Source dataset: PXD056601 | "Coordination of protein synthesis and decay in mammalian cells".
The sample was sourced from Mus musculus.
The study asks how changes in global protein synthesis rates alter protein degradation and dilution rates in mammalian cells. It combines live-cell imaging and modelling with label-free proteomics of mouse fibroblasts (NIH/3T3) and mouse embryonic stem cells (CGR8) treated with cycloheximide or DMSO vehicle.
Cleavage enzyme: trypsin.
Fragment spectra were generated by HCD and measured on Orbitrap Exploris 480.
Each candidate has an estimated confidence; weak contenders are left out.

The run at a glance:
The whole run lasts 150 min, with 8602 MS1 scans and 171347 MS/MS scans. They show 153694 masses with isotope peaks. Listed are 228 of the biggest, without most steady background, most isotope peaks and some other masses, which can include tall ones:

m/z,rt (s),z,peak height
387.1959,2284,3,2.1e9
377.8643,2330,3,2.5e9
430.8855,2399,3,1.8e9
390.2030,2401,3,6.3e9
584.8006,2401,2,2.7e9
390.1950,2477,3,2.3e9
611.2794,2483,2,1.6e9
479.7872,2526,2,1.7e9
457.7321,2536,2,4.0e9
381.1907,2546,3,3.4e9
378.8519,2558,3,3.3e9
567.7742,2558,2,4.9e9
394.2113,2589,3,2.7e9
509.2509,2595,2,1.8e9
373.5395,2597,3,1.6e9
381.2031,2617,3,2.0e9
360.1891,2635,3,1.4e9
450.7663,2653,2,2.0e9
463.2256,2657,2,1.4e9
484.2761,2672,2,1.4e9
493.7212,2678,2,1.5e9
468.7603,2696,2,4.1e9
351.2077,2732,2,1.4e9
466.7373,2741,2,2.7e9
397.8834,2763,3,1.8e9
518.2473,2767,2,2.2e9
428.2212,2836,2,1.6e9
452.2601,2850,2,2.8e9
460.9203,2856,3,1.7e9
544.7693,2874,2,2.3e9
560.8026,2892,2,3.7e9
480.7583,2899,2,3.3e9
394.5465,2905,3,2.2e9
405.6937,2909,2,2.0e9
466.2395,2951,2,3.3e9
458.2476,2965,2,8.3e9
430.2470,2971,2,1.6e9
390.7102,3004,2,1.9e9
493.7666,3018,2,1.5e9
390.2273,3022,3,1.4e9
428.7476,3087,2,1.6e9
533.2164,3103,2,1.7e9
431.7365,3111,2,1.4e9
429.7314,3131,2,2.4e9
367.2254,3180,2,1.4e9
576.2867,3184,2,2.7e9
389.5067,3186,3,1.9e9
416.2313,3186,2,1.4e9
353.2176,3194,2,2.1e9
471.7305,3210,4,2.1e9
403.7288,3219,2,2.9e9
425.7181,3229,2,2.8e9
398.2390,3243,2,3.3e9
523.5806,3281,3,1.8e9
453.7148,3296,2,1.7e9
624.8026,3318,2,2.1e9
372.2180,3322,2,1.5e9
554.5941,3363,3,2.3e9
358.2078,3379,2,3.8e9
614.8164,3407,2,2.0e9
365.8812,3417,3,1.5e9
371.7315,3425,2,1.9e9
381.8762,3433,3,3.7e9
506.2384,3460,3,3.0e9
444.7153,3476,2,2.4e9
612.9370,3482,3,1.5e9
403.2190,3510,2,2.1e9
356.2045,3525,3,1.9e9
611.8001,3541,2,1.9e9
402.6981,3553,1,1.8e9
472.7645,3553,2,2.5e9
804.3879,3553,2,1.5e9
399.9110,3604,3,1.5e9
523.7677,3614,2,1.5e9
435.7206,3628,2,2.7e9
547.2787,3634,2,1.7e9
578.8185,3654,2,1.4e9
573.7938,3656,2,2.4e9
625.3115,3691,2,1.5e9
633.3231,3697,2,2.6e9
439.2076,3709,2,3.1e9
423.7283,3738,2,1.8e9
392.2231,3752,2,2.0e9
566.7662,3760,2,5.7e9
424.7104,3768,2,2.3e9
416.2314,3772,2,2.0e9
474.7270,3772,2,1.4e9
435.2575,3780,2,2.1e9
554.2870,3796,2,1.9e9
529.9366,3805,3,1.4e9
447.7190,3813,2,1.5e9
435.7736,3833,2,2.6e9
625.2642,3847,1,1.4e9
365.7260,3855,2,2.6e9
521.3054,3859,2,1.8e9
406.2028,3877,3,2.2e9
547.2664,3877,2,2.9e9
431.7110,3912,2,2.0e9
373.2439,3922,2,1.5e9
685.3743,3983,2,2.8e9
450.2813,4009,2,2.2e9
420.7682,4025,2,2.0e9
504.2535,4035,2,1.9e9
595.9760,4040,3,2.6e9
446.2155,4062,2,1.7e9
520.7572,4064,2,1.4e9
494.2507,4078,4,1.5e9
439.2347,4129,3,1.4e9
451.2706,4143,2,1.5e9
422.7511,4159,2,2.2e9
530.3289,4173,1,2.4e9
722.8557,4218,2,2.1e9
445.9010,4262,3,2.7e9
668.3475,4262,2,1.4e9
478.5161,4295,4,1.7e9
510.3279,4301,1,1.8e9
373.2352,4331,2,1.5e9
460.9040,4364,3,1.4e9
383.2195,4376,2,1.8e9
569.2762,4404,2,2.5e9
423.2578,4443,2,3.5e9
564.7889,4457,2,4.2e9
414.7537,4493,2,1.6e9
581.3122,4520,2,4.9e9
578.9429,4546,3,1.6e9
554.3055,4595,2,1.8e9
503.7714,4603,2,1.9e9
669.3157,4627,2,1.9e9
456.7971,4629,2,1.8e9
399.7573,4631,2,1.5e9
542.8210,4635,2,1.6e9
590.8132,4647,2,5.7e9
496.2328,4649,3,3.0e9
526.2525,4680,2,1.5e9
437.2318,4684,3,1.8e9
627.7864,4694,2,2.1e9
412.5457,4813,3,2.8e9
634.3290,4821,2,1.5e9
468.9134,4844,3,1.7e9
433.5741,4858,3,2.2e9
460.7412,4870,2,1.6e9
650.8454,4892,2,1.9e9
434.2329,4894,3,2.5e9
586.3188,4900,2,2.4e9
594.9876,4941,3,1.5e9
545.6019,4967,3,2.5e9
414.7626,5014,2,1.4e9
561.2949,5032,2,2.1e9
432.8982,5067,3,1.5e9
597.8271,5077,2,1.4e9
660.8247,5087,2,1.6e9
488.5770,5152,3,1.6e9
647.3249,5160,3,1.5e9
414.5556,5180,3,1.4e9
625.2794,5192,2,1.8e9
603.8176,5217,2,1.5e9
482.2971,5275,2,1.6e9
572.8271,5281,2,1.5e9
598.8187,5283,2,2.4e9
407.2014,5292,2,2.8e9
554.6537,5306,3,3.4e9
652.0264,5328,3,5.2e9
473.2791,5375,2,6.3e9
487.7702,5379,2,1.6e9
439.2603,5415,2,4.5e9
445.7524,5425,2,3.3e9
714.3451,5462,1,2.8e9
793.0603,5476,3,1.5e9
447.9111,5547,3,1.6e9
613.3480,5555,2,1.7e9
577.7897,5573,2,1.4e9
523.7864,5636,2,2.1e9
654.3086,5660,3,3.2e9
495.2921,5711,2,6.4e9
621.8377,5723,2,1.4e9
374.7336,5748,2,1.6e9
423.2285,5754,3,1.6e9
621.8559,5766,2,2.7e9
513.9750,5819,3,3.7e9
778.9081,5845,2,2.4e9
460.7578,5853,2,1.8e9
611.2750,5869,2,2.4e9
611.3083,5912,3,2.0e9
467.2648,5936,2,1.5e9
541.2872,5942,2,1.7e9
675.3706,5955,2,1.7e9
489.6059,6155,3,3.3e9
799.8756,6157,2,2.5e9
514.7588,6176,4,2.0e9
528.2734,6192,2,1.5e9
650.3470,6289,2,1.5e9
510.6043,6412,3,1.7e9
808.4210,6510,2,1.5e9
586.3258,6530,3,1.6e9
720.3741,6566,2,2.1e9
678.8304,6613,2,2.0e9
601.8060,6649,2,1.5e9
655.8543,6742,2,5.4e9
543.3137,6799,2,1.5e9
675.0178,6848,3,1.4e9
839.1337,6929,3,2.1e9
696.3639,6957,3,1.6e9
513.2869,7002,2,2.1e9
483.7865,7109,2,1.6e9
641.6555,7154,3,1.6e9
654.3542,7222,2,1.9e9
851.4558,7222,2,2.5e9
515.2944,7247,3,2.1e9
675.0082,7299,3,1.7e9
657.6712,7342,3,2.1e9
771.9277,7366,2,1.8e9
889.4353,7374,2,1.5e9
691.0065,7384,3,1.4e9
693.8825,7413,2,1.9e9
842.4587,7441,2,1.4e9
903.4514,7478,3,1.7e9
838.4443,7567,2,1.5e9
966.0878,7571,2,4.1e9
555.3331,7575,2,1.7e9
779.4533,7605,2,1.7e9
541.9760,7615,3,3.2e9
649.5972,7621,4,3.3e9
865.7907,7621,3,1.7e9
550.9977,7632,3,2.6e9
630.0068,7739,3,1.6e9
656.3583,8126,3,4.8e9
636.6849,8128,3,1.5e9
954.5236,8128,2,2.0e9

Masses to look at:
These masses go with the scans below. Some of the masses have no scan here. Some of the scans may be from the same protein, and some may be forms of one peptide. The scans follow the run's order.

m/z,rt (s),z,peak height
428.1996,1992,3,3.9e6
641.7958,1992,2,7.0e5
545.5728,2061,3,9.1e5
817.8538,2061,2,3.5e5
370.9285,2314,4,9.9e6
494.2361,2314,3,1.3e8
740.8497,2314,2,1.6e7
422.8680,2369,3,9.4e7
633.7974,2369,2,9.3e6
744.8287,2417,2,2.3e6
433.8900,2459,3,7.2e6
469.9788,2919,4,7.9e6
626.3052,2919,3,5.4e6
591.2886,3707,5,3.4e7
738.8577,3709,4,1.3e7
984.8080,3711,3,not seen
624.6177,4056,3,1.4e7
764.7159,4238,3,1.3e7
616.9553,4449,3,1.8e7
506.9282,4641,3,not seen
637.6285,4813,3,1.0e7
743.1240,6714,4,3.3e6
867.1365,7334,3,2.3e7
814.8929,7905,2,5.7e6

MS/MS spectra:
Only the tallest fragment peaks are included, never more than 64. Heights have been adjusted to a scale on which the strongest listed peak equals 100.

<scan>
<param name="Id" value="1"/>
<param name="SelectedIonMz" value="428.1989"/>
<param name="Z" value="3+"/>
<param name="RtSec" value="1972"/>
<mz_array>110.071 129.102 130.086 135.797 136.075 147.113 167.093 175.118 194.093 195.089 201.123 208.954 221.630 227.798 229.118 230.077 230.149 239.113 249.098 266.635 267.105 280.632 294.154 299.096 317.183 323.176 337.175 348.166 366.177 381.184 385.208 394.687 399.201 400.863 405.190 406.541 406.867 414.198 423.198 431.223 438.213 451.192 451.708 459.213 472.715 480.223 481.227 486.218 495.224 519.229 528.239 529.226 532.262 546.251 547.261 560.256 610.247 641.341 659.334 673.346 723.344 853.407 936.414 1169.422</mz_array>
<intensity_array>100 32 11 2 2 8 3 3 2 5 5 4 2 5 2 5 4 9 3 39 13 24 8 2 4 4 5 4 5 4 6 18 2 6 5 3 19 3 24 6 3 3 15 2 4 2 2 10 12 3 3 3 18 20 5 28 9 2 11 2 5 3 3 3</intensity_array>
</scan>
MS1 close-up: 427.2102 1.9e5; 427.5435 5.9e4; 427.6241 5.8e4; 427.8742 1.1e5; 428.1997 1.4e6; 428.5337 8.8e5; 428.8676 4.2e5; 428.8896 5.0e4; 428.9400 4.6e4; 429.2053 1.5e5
Putative peptide: HEVGHIDNSM(+15.99)K
Certainty: 0.99
From: Endoplasmic reticulum-Golgi intermediate compartment protein 1 (Ergic1, Q9DC16)
Peaks accounted for: y1 +K 147.113 | y3 +SM(+15.99) 381.184 | y4 +N 495.224 | y5 +D 610.247 | y6 +I 723.344 | y8^2 +GH 459.213 | b2 +HE 267.105 | b3 +V 366.177 | b4 +G 423.198 | b5 +H 560.256 | b5^2 280.632 | b6 +I 673.346 | b6^2 337.175 | b7^2 +D 394.687 | b8^2 +N 451.708 | y1-H2O 129.102 | y1-NH3 130.086 | y2-CH4SO 230.149 | y3-CH4SO 317.183 | y4-CH4SO 431.223 | y5-CH4SO 546.251 | y6-CH4SO 659.334 | b2-H2O 249.098 | b3-H2O 348.166 | b4-H2O 405.190 | b9-H2O^2 486.218 | a2 239.113 | a5 532.262 | prec-CH4SO^3 406.867 | internal GH-CO 167.093 | internal GH 195.089 | internal EV-CO 201.123 | internal EV 229.118 | internal DN 230.077 | internal VGH 294.154 | internal HIDN 480.223 | immonium H 110.071

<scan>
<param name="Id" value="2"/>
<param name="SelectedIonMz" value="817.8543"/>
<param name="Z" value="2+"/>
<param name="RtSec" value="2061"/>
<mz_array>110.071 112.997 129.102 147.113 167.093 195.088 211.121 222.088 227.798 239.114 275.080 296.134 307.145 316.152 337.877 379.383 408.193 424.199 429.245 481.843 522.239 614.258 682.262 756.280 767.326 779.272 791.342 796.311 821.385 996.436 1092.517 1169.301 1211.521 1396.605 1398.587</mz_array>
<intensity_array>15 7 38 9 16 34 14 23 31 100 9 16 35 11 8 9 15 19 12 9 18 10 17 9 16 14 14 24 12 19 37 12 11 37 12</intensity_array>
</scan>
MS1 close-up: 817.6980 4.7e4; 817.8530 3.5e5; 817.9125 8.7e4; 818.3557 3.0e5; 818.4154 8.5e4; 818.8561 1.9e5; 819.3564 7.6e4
Putative peptide: THGQSQSINC(+57.02)NTC(+57.02)K
Certainty: 0.99
From: Vascular endothelial zinc finger 1 (Vezf1, Q9Z162)
Peaks accounted for: y1 +K 147.113 | y2 +C(+57.02) 307.145 | y3 +T 408.193 | y4 +N 522.239 | y5 +C(+57.02) 682.262 | y6 +N 796.311 | y8 +SI 996.436 | y10 +SQ 1211.521 | y12 +GQ 1396.605 | y13^2 +H 767.326 | b2 +TH 239.114 | b3 +G 296.134 | b4 +Q 424.199 | b11^2 614.258 | y1-H2O 129.102 | y6-NH3 779.272 | b8-H2O 821.385 | a2 211.121 | internal HG-CO 167.093 | internal HG 195.088 | internal NC(+57.02) 275.080 | immonium H 110.071

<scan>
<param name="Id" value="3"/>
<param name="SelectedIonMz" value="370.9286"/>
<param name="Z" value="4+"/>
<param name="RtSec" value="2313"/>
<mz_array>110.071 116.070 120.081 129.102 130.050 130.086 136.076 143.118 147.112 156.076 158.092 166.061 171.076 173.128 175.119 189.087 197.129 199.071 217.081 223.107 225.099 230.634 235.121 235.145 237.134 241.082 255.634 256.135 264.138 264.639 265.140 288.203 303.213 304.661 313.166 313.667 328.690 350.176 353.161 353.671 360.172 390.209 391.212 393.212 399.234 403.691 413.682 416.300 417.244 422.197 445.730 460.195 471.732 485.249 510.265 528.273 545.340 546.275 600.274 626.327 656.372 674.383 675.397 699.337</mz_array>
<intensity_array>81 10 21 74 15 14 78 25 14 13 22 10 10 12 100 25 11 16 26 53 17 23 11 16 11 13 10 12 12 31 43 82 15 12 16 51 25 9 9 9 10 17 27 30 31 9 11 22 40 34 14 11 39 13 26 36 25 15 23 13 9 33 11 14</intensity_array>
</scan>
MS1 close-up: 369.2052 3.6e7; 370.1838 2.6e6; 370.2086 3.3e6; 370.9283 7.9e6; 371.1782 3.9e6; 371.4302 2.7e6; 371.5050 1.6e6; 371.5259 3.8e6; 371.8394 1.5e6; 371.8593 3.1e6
Putative peptide: KMKDTDSEEEIR
Certainty: 0.99
From: Calmodulin-1 (Calm1, P0DP26) (or a close relative)
Peaks accounted for: y1 +R 175.119 | y2 +I 288.203 | y3 +E 417.244 | b3^3 +KMK 130.086 | b6^2 +DTD 360.172 | b7^2 +S 403.691 | y1-NH3 158.092 | y3-H2O 399.234 | y4-H2O 528.273 | y4-H2O^2 264.639 | b4-H2O 485.249

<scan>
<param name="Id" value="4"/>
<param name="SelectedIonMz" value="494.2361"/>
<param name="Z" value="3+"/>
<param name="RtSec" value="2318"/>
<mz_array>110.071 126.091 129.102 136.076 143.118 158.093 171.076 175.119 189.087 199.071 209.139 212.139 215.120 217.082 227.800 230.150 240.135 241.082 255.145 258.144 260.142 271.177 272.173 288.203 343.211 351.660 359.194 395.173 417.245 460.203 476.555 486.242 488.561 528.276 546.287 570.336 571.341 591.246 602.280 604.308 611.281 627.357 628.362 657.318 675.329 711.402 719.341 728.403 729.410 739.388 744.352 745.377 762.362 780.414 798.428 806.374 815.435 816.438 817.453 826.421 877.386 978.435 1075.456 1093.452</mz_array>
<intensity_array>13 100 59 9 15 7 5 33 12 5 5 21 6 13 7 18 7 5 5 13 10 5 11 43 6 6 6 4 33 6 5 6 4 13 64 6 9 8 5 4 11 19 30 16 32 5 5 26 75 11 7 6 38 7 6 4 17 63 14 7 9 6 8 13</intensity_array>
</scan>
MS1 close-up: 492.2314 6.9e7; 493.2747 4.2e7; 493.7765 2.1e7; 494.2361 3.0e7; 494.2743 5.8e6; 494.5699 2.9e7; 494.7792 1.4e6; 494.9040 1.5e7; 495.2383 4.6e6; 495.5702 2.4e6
Same neutral mass as scan 3, at another charge and at about the same time. Shared peaks include scan 3's y1, y2 and y3.
Putative peptide: KMKDTDSEEEIR
Certainty: 0.99
From: Calmodulin-1 (Calm1, P0DP26) (or a close relative)
Peaks accounted for: y1 +R 175.119 | y2 +I 288.203 | y3 +E 417.245 | y4 +E 546.287 | y5 +E 675.329 | y6 +S 762.362 | y7 +D 877.386 | y8 +T 978.435 | y9 +D 1093.452 | y10^2 +K 611.281 | b2 +KM 260.142 | b5 +KDT 604.308 | b6 +D 719.341 | b7 +S 806.374 | y1-NH3 158.093 | y2-NH3 271.177 | y4-H2O 528.276 | y5-H2O 657.318 | y6-H2O 744.352 | y9-H2O 1075.456 | y10-H2O^2 602.280 | b4-NH3 486.242 | b6-NH3^2 351.660 | b7-NH3^2 395.173 | prec-NH3^3 488.561 | internal KDTD 460.203

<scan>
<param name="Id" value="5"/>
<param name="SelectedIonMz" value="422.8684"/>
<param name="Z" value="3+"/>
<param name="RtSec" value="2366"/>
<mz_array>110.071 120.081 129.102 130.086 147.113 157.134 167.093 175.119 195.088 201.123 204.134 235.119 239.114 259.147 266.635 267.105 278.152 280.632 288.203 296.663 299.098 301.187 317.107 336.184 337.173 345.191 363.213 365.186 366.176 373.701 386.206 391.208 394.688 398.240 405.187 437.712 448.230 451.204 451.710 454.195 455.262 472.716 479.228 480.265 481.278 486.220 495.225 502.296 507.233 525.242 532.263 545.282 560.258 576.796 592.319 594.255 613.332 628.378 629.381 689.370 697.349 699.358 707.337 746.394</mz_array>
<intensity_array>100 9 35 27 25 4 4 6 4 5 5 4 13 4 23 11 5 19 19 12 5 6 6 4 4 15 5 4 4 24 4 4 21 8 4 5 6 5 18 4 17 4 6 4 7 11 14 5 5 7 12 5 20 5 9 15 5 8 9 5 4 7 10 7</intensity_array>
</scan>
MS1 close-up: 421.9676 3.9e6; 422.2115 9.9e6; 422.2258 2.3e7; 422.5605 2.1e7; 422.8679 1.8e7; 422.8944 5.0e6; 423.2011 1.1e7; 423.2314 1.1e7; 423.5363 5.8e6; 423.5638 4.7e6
Relative to scan 1, the neutral mass is about 15.99 Da lighter. Recurring here: that scan's b2, b3, b5, b5^2, b6^2, b7^2, b8^2 and y1. Shifted by that mass: that scan's y3 to 365.186, y4 to 479.228, y5 to 594.255, y6 to 707.337.
Putative peptide: HEVGHIDNSMK
Certainty: 0.99
From: Endoplasmic reticulum-Golgi intermediate compartment protein 1 (Ergic1, Q9DC16)
Peaks accounted for: y1 +K 147.113 | y2 +M 278.152 | y3 +S 365.186 | y4 +N 479.228 | y5 +D 594.255 | y6 +I 707.337 | b2 +HE 267.105 | b3 +V 366.176 | b5 +GH 560.258 | b5^2 280.632 | b6^2 +I 337.173 | b7^2 +D 394.688 | b8^2 +N 451.710 | b9^2 +S 495.225 | y1-H2O 129.102 | y1-NH3 130.086 | b4-H2O 405.187 | b9-H2O^2 486.220 | a2 239.114 | a5 532.263 | internal GH-CO 167.093 | internal GH 195.088 | internal DNS-H2O 299.098 | internal DNS 317.107 | immonium H 110.071

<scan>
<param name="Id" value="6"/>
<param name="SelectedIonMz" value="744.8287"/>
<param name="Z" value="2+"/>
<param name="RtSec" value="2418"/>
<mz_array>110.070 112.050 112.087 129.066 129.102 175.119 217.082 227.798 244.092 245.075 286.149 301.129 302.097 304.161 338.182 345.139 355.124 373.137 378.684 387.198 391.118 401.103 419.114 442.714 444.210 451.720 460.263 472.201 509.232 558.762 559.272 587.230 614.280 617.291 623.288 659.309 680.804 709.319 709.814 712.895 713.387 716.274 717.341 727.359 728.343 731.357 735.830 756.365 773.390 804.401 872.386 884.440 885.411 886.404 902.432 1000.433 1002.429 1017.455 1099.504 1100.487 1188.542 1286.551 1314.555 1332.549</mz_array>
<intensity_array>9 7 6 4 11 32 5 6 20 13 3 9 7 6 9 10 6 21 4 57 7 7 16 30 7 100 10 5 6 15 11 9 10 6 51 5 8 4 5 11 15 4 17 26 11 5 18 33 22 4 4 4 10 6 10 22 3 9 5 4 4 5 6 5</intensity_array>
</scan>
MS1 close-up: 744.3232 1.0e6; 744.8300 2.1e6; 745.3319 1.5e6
Putative peptide: AGDEVDEPSERER
Certainty: 0.99
From: Zinc finger protein 512 (Znf512, Q69Z99)
Peaks accounted for: y1 +R 175.119 | y2 +E 304.161 | y3 +R 460.263 | y6 +PSE 773.390 | y6^2 387.198 | y7 +E 902.432 | y7^2 451.720 | y8 +D 1017.455 | y8^2 509.232 | y9^2 +V 558.762 | y10^2 +E 623.288 | y11^2 +D 680.804 | y12^2 +G 709.319 | b2 +AG 129.066 | b3 +D 244.092 | b4 +E 373.137 | b5 +V 472.201 | b6 +D 587.230 | b7 +E 716.274 | b12 1314.555 | y2-H2O 286.149 | y5-NH3 659.309 | y6-NH3 756.365 | y6-NH3^2 378.684 | y7-NH3 885.411 | y7-H2O^2 442.714 | y8-NH3 1000.433 | y9-NH3 1099.504 | y10-H2O^2 614.280 | b4-H2O 355.124 | a4 345.139 | a5 444.210 | a12 1286.551 | prec-H2O^2 735.830 | internal SE 217.082 | internal DE 245.075 | internal GDE 302.097 | immonium R-NH3 112.087

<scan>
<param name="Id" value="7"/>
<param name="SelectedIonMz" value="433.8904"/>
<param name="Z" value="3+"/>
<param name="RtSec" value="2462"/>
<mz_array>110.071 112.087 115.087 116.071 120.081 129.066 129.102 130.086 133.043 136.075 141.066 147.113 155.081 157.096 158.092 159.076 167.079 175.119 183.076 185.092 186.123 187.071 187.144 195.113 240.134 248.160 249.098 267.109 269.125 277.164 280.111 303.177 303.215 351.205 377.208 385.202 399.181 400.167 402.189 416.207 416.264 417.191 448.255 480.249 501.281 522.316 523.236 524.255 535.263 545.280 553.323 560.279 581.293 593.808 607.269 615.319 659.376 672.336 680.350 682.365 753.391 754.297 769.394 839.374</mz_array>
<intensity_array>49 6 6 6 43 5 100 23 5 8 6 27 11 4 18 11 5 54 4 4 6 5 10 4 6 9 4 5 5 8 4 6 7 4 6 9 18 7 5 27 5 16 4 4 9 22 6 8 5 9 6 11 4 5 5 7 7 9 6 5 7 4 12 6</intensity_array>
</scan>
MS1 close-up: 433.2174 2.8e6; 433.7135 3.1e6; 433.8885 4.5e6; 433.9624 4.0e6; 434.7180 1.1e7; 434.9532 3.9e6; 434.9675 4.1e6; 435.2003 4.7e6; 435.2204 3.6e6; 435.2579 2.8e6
Putative peptide: FKGKEETEGFK
Certainty: 0.99
From: Parafibromin (Cdc73, Q8JZM7)
Peaks accounted for: y1 +K 147.113 | y3 +GF 351.205 | y4 +E 480.249 | y5 +T 581.293 | y7 +EE 839.374 | y1-H2O 129.102 | y1-NH3 130.086 | b3-H2O^2 158.092 | immonium F 120.081

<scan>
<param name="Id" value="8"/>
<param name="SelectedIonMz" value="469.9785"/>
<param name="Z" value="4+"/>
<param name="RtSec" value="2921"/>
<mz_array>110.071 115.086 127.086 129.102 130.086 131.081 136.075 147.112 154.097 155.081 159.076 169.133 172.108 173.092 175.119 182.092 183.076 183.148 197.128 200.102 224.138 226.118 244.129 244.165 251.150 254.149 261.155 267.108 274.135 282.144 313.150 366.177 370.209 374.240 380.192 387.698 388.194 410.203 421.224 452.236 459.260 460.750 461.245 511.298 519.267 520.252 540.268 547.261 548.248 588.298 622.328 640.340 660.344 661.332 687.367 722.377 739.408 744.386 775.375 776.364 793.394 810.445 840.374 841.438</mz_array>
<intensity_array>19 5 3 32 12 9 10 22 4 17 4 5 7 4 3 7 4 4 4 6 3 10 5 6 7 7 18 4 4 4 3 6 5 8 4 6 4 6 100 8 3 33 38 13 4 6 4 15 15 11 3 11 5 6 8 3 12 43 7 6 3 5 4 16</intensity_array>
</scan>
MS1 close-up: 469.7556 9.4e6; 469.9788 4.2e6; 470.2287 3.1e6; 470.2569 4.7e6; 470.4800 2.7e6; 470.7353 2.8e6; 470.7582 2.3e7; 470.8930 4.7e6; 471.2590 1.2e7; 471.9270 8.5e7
Putative peptide: SATAQPQNPDMTHTIHK
Certainty: 0.30
Lower-ranked matches: QMSSQNSPSRLSMQPAK [0.05]
The fragments do not clearly separate these candidates.
From: Endoplasmic reticulum-Golgi intermediate compartment protein 1 (Ergic1, Q9DC16), if the peptide is right
Peaks accounted for (first sequence): y1 +K 147.112 | y9^2 540.268 | y11^2 +QN 661.332 | b2 +SA 159.076 | y1-H2O 129.102 | y1-NH3 130.086 | b4-H2O 313.150 | a2 131.081 | immonium H 110.071

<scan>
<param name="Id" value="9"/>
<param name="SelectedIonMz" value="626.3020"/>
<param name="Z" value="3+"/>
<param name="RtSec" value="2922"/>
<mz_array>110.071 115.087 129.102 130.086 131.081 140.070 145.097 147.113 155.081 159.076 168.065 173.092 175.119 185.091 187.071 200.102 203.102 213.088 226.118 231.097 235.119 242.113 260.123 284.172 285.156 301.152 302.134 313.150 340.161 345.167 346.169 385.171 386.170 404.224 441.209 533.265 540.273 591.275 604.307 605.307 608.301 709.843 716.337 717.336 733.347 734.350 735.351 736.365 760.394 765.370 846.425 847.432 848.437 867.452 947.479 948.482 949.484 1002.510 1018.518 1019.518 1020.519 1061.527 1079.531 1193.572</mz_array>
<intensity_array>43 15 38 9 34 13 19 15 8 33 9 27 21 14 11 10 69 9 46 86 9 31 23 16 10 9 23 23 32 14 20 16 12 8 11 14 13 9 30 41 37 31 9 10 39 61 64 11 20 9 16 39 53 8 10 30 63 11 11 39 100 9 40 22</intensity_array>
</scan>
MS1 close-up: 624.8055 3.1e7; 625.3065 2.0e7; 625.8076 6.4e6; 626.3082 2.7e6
Putative peptide: SATAQPQNPDMTHTIHK
Certainty: 0.99
From: Endoplasmic reticulum-Golgi intermediate compartment protein 1 (Ergic1, Q9DC16)
Peaks accounted for: y1 +K 147.113 | y2 +H 284.172 | y7 867.452 | y9 +PD 1079.531 | y9^2 540.273 | y10 +N 1193.572 | y12^2 +PQ 709.843 | b2 +SA 159.076 | b3 +T 260.123 | y1-H2O 129.102 | y1-NH3 130.086 | y9-H2O 1061.527 | y13-NH3^2 765.370 | b3-H2O 242.113 | b4-H2O 313.150 | b5-H2O 441.209 | a2 131.081 | internal TAQ 301.152 | internal PQN 340.161 | immonium H 110.071

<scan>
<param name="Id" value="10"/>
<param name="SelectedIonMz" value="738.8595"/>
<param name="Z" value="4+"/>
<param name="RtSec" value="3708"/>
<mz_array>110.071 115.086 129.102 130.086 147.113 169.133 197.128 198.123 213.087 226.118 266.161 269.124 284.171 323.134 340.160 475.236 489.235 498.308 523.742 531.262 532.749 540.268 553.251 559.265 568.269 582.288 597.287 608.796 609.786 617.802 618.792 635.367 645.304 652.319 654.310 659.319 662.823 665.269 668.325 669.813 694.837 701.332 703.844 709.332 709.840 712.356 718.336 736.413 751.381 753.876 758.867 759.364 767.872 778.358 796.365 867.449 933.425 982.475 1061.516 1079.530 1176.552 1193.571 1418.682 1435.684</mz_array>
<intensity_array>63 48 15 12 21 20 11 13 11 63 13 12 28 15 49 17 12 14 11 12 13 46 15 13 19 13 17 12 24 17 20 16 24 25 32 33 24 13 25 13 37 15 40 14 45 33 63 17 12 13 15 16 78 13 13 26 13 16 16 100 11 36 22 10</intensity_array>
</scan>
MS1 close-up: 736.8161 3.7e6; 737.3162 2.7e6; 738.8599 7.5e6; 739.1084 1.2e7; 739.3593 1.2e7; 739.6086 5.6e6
Compared with scan 9, this peptide measures about 1075.52 Da heavier. Recurring here: that scan's y1, y2, y7, y9, y9^2, y10 and y12^2.
Putative peptide: VPGNFHVSTHSATAQPQNPDMTHTIHK
Certainty: 0.99
From: Endoplasmic reticulum-Golgi intermediate compartment protein 1 (Ergic1, Q9DC16)
Peaks accounted for: y1 +K 147.113 | y2 +H 284.171 | y5 +HTI 635.367 | y6 +T 736.413 | y7 +M 867.449 | y8 +D 982.475 | y9 +P 1079.530 | y9^2 540.268 | y10 +N 1193.571 | y10^2 597.287 | y12 +PQ 1418.682 | y12^2 709.840 | b2 +VP 197.128 | b6 652.319 | b7 +V 751.381 | b11^2 582.288 | b12^2 +A 617.802 | b13^2 +T 668.325 | b14^2 +A 703.844 | b15^2 +Q 767.872 | y1-H2O 129.102 | y1-NH3 130.086 | y2-H2O 266.161 | y9-H2O 1061.516 | y9-H2O^2 531.262 | y10-NH3 1176.552 | y12-NH3^2 701.332 | b12-H2O^2 608.796 | b13-H2O^2 659.319 | b14-H2O^2 694.837 | b15-H2O^2 758.867 | b15-NH3^2 759.364 | a2 169.133 | internal QP-CO 198.123 | internal PD 213.087 | internal QP 226.118 | internal PGN 269.124 | internal PQN 340.160 | internal PGNFH 553.251 | immonium H 110.071

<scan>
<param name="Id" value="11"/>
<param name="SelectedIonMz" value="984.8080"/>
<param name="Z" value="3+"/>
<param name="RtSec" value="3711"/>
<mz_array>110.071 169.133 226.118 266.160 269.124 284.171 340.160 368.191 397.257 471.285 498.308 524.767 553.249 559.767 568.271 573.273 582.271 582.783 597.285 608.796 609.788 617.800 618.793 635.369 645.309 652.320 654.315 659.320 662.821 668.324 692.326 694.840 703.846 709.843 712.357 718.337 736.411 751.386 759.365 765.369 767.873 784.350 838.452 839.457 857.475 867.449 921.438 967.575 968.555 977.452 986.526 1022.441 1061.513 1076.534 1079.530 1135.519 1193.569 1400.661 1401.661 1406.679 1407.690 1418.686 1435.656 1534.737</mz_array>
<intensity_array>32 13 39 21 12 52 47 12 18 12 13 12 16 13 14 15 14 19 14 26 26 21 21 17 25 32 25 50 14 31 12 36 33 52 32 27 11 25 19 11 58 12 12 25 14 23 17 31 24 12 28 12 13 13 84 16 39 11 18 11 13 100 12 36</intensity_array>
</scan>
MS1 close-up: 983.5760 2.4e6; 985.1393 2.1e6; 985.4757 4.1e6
Same neutral mass as scan 10, at another charge and at about the same time. The peaks in common include scan 10's y5, y6, y7, y9, y10, y10^2, y12 and y12^2.
Putative peptide: VPGNFHVSTHSATAQPQNPDMTHTIHK
Certainty: 0.99
From: Endoplasmic reticulum-Golgi intermediate compartment protein 1 (Ergic1, Q9DC16)
Peaks accounted for: y2 +HK 284.171 | y3 +I 397.257 | y4 +T 498.308 | y5 +H 635.369 | y6 +T 736.411 | y7 +M 867.449 | y9 +PD 1079.530 | y10 +N 1193.569 | y10^2 597.285 | y12 +PQ 1418.686 | y12^2 709.843 | b4 368.191 | b6 +FH 652.320 | b7 +V 751.386 | b10 +STH 1076.534 | b12^2 +SA 617.800 | b13^2 +T 668.324 | b14 +A 1406.679 | b14^2 703.846 | b15 +Q 1534.737 | b15^2 767.873 | y2-H2O 266.160 | y9-H2O 1061.513 | y12-H2O 1400.661 | y12-NH3 1401.661 | y13-NH3^2 765.369 | b11-H2O^2 573.273 | b12-H2O^2 608.796 | b13-H2O^2 659.320 | b14-H2O^2 694.840 | b15-NH3^2 759.365 | b19-NH3^2 977.452 | a2 169.133 | internal QP 226.118 | internal PGN 269.124 | internal PQN 340.160 | internal PGNFH 553.249 | immonium H 110.071 | b14 13C 1407.690

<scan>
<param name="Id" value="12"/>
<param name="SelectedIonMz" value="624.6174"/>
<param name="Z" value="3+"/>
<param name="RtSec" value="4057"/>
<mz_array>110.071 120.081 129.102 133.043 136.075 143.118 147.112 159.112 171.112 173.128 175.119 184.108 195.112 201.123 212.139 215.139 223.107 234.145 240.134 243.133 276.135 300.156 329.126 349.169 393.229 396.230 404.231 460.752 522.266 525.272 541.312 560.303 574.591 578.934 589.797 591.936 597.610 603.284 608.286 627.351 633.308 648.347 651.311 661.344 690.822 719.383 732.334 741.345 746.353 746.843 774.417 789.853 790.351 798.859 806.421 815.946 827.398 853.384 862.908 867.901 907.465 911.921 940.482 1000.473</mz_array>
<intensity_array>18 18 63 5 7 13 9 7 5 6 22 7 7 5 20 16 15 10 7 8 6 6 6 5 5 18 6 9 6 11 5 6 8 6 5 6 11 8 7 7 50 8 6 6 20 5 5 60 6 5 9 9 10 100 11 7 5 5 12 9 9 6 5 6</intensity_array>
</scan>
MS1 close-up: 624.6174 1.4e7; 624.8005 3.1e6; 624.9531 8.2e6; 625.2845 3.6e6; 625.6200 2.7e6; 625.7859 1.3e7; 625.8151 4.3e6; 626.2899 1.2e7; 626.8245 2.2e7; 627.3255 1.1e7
Putative peptide: M(+15.99)KDTDSEEEIREAFR
Certainty: 0.99
From: Calmodulin-1 (Calm1, P0DP26) (or a close relative)
Peaks accounted for: y1 +R 175.119 | y4 +EAF 522.266 | y6^2 +IR 396.230 | y7^2 +E 460.752 | y8^2 +E 525.272 | y9^2 +E 589.797 | y10^2 +S 633.308 | y11^2 +D 690.822 | y12^2 +T 741.345 | y13^2 +D 798.859 | y14^2 +K 862.908 | b2 +M(+15.99)K 276.135 | y5-NH3 661.344 | y12-H2O^2 732.334 | y13-H2O^2 789.853 | y13-NH3^2 790.351 | b2-CH4SO 212.139 | prec-CH4SO^3 603.284 | internal EI-CO 215.139 | internal EI 243.133 | immonium F 120.081
Likely co-fragmented peptide: VDQTSASILC(+57.02)R [z=2] - y5 648.347 | y6 719.383 | y7 806.421 | y8 907.465

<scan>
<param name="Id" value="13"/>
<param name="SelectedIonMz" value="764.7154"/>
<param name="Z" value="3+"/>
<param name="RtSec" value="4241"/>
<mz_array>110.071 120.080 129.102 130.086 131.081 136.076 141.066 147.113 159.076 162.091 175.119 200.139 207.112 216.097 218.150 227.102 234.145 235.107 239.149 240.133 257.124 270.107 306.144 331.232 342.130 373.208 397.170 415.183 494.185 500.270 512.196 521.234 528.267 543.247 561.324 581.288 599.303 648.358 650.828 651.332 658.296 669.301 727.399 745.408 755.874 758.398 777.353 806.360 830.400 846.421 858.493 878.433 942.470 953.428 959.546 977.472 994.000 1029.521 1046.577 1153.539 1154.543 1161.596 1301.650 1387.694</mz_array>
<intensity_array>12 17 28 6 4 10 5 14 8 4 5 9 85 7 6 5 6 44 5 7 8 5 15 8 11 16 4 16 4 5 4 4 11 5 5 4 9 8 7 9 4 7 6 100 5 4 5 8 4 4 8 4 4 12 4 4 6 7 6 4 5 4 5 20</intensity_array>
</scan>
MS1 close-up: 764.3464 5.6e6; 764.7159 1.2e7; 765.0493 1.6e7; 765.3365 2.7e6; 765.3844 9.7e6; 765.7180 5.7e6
Putative peptide: SFASQQQKPEDSTIPSTELAK
Certainty: 0.99
From: 26S proteasome non-ATPase regulatory subunit 8 (Psmd8, Q9CX56)
Peaks accounted for: y1 +K 147.113 | y2 +A 218.150 | y3 +L 331.232 | y5 +TE 561.324 | y6 +S 648.358 | y7 +P 745.408 | y7^2 373.208 | y8 +I 858.493 | y9 +T 959.546 | y10 +S 1046.577 | y11 +D 1161.596 | y13 +PE 1387.694 | y14^2 +K 758.398 | y18^2 994.000 | y19^2 +A 1029.521 | b2 +SF 235.107 | b3 +A 306.144 | b5 +SQ 521.234 | b7 +QQ 777.353 | y1-H2O 129.102 | y1-NH3 130.086 | y2-H2O 200.139 | y7-H2O 727.399 | b12-H2O^2 658.296 | a2 207.112 | internal AS-CO 131.081 | internal AS-H2O 141.066 | internal AS 159.076 | internal SQ 216.097 | internal PE 227.102 | internal QQ 257.124 | internal PED 342.130 | internal PSTE 415.183 | internal PSTEL 528.267 | internal PSTELA 599.303 | immonium F 120.080

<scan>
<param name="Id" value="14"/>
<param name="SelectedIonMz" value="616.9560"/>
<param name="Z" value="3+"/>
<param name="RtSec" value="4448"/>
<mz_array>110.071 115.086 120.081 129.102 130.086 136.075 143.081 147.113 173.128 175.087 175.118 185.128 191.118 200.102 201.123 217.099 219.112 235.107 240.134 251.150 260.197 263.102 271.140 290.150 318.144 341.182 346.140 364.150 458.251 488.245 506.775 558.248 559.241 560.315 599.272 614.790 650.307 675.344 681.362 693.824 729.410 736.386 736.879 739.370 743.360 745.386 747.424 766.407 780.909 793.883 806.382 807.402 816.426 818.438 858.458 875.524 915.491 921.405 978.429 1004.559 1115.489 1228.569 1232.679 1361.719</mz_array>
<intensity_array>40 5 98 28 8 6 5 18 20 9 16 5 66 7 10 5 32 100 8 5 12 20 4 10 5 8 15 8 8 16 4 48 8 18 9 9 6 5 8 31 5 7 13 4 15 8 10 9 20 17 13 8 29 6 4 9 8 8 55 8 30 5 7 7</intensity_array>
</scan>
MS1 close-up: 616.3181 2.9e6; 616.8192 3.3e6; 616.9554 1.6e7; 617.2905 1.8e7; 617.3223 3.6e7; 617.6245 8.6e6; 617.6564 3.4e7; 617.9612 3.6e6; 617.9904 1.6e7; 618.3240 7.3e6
Putative peptide: DFTVSALHGDMDQKER
Certainty: 0.99
From: Eukaryotic initiation factor 4A-II (Eif4a2, P10630)
Peaks accounted for: y1 +R 175.118 | y4 +QKE 560.315 | y5 +D 675.344 | y6 +M 806.382 | y7 +D 921.405 | y8 +G 978.429 | y9 +H 1115.489 | y9^2 558.248 | y10 +L 1228.569 | y10^2 614.790 | y11^2 +A 650.307 | y12^2 +S 693.824 | y13^2 +V 743.360 | y14^2 +T 793.883 | b2 +DF 263.102 | b3 +T 364.150 | b3-H2O 346.140 | a2 235.107 | internal TV-CO 173.128 | internal AL 185.128 | internal TV 201.123 | internal LH 251.150 | immonium H 110.071 | immonium F 120.081
Likely co-fragmented peptide: AFAAQEDLEKTKEELK [z=3] - y1 147.113 | b2 219.112 | y2 260.197 | b3 290.150 | y6 747.424 | y7 875.524 | y8 1004.559 | y10 1232.679 | y11 1361.719

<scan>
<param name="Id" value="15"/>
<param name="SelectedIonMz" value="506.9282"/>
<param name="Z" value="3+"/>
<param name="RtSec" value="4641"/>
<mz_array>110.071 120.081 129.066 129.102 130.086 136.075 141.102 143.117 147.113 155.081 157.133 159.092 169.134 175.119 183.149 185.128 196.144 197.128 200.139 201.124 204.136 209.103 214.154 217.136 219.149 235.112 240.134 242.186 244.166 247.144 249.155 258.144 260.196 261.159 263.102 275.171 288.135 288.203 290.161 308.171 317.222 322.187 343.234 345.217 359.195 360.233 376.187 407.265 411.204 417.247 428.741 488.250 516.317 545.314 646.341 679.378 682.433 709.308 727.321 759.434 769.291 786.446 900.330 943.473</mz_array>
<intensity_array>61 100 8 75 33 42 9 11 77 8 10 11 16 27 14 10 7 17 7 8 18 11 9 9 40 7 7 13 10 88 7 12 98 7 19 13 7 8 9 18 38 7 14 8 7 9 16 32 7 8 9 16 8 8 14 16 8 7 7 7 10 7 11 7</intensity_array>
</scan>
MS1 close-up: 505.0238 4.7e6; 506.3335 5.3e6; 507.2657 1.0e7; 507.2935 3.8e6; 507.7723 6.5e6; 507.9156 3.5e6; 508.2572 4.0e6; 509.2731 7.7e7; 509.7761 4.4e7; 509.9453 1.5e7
Putative peptide: AHLGSC(+57.02)TLGTFVAGK
Certainty: 0.99
From: Zinc finger protein 512 (Znf512, Q69Z99)
Peaks accounted for: y1 +K 147.113 | y2 +G 204.136 | y3 +A 275.171 | y5^2 +FV 261.159 | y7 +GT 679.378 | b2 +AH 209.103 | b3 +L 322.187 | b7 727.321 | y1-H2O 129.102 | y1-NH3 130.086 | y3-NH3 258.144 | b7-H2O 709.308 | internal HLG 308.171 | immonium H 110.071 | immonium F 120.081

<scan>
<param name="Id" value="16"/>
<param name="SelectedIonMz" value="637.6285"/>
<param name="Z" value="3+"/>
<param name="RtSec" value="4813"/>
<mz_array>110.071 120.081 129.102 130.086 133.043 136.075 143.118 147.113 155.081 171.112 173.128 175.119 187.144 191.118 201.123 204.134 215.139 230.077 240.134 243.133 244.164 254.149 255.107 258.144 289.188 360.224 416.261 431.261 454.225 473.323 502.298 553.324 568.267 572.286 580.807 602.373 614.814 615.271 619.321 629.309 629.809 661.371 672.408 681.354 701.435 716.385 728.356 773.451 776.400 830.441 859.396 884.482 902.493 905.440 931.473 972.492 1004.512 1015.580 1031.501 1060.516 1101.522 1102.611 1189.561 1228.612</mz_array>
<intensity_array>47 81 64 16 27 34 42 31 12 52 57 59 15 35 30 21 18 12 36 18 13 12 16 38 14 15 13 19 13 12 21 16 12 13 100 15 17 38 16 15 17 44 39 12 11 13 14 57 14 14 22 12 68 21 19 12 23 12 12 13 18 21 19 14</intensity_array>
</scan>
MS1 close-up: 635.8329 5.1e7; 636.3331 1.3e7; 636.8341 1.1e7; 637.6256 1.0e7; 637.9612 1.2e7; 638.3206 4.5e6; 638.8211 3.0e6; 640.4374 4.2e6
Putative peptide: AFC(+57.02)ETLEETNYHLQR
Certainty: 0.99
From: Sorting nexin-16 (Snx16, Q8C080)
Peaks accounted for: y1 +R 175.119 | y3 +LQ 416.261 | y4 +H 553.324 | y5 +Y 716.385 | y7 +TN 931.473 | y8 +E 1060.516 | y9 +E 1189.561 | a2 191.118 | immonium H 110.071 | immonium F 120.081 | immonium C(cam) 133.043 | immonium Y 136.075
Likely co-fragmented peptide: DRVEDLMLER [z=2] - b5 615.271 | y5 661.371 | b6 728.356 | y6 776.400 | b7 859.396 | y7 905.440 | y8 1004.512 | b9 1101.522

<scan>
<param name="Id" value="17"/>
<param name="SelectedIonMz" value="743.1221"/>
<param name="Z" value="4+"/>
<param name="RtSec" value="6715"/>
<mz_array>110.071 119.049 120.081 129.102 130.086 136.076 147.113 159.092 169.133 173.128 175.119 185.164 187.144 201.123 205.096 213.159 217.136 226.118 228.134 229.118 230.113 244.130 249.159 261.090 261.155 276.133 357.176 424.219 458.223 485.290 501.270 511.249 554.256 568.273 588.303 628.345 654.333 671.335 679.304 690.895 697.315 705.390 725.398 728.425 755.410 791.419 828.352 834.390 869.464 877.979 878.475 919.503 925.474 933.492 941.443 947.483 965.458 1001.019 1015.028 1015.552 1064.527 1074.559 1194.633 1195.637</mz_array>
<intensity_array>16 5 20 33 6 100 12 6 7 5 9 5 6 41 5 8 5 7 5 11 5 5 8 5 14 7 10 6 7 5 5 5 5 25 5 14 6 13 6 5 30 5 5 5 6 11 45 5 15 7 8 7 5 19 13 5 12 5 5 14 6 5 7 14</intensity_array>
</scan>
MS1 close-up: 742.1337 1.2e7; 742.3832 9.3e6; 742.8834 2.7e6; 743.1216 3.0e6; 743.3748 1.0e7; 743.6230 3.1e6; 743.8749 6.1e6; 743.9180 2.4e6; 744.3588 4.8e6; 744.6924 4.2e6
Putative peptide: DIQTNVYIKHPVSLEQYLMEGSYNK
Certainty: 0.99
From: 26S proteasome non-ATPase regulatory subunit 8 (Psmd8, Q9CX56)
Peaks accounted for: y1 +K 147.113 | y2 +N 261.155 | y3 +Y 424.219 | y4 +S 511.249 | y5 +G 568.273 | y6 +E 697.315 | y7 +M 828.352 | y8 +L 941.443 | b2 +DI 229.118 | b3 +Q 357.176 | b4 +T 458.223 | b6 +NV 671.335 | b7 +Y 834.390 | b8 +I 947.483 | b15^2 869.464 | b16^2 +Q 933.492 | b17^2 +Y 1015.028 | y1-H2O 129.102 | y1-NH3 130.086 | y2-NH3 244.130 | y6-H2O 679.304 | b5-H2O 554.256 | b10-H2O 1194.633 | a2 201.123 | internal QT 230.113 | internal ME 261.090 | immonium H 110.071 | immonium Y 136.076

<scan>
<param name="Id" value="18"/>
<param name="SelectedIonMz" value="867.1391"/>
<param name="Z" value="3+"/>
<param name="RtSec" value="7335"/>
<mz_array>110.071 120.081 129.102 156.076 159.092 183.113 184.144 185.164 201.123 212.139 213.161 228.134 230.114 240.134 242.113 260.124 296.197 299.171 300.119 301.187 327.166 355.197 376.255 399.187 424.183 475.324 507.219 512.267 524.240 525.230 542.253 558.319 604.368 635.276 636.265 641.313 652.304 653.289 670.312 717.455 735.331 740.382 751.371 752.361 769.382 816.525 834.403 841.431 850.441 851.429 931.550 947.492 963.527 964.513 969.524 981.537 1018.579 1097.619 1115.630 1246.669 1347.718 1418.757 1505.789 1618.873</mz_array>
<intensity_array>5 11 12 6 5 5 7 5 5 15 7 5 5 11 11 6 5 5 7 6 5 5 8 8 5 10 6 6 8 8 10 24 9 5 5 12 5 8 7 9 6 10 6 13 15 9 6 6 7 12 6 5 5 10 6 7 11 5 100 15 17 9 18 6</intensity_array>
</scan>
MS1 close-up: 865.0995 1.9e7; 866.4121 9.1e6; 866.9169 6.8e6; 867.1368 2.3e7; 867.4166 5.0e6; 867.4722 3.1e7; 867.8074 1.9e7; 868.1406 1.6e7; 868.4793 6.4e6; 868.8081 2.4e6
Putative peptide: unknown

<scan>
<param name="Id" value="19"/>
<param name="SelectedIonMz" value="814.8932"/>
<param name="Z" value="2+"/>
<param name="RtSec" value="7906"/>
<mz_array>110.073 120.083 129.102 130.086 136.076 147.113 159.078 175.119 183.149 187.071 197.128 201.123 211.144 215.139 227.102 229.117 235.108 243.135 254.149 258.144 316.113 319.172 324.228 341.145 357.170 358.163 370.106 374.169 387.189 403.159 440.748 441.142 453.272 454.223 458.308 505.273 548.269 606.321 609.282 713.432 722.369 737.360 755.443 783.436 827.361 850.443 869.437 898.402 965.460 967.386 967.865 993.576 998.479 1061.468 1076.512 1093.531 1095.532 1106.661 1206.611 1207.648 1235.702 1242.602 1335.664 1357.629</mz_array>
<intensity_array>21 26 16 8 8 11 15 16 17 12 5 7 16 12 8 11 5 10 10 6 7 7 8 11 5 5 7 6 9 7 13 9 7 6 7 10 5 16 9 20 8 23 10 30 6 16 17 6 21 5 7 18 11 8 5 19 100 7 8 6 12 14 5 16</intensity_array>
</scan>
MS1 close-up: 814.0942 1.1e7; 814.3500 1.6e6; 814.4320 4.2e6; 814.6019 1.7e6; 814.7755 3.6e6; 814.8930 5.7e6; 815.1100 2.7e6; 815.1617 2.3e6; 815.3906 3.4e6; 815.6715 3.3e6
Putative peptide: GTIDFPEFLTMMAR
Certainty: 0.99
From: Calmodulin-1 (Calm1, P0DP26)
Peaks accounted for: y1 +R 175.119 | y5 609.282 | y6 +L 722.369 | y7 +F 869.437 | y8 +E 998.479 | y9 +P 1095.532 | y9^2 548.269 | y10 +F 1242.602 | y11 +D 1357.629 | b2 +GT 159.078 | b4 +ID 387.189 | b3-H2O 254.149 | internal FPE 374.169 | immonium F 120.083

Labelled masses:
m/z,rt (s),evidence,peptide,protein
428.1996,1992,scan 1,HEVGHIDNSM(+15.99)K,Ergic1
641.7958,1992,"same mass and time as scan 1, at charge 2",HEVGHIDNSM(+15.99)K,Ergic1
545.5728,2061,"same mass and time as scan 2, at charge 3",THGQSQSINC(+57.02)NTC(+57.02)K,Vezf1
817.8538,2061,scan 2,THGQSQSINC(+57.02)NTC(+57.02)K,Vezf1
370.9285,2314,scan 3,KMKDTDSEEEIR,Calm1 (or a close relative)
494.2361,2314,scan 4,KMKDTDSEEEIR,Calm1 (or a close relative)
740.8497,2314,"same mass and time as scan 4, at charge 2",KMKDTDSEEEIR,Calm1 (or a close relative)
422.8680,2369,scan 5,HEVGHIDNSMK,Ergic1
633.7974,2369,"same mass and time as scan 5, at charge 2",HEVGHIDNSMK,Ergic1
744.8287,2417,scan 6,AGDEVDEPSERER,Znf512
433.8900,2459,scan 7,FKGKEETEGFK,Cdc73
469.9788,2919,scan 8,SATAQPQNPDMTHTIHK (only a guess),"Ergic1, if the peptide is right"
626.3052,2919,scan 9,SATAQPQNPDMTHTIHK,Ergic1
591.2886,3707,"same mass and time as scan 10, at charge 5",VPGNFHVSTHSATAQPQNPDMTHTIHK,Ergic1
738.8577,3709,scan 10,VPGNFHVSTHSATAQPQNPDMTHTIHK,Ergic1
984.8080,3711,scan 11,VPGNFHVSTHSATAQPQNPDMTHTIHK,Ergic1
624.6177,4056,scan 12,M(+15.99)KDTDSEEEIREAFR,Calm1 (or a close relative)
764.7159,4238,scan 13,SFASQQQKPEDSTIPSTELAK,Psmd8
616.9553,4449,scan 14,DFTVSALHGDMDQKER,Eif4a2
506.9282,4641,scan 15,AHLGSC(+57.02)TLGTFVAGK,Znf512
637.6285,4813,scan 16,AFC(+57.02)ETLEETNYHLQR,Snx16
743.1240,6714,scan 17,DIQTNVYIKHPVSLEQYLMEGSYNK,Psmd8
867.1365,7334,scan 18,unassigned,-
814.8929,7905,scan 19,GTIDFPEFLTMMAR,Calm1

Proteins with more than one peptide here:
- Scans 1, 5, 9, 10 and 11: 3 peptides of Endoplasmic reticulum-Golgi intermediate compartment protein 1 (Ergic1, Q9DC16). These scans cover residues 96-106 and 126-152 of its 290 residues. Scan 8 may belong here too.
- Scans 3, 4, 12 and 19: 3 peptides of Calmodulin-1 (Calm1, P0DP26). These scans cover residues 62-91 of its 149 residues. 2 of the peptides could also come from a close relative.
- Scans 6 and 15: 2 peptides of Zinc finger protein 512 (Znf512, Q69Z99). These scans cover residues 231-243 and 427-441 of its 562 residues.
- Scans 13 and 17: 2 peptides of 26S proteasome non-ATPase regulatory subunit 8 (Psmd8, Q9CX56). These scans cover residues 222-246 and 320-340 of its 353 residues.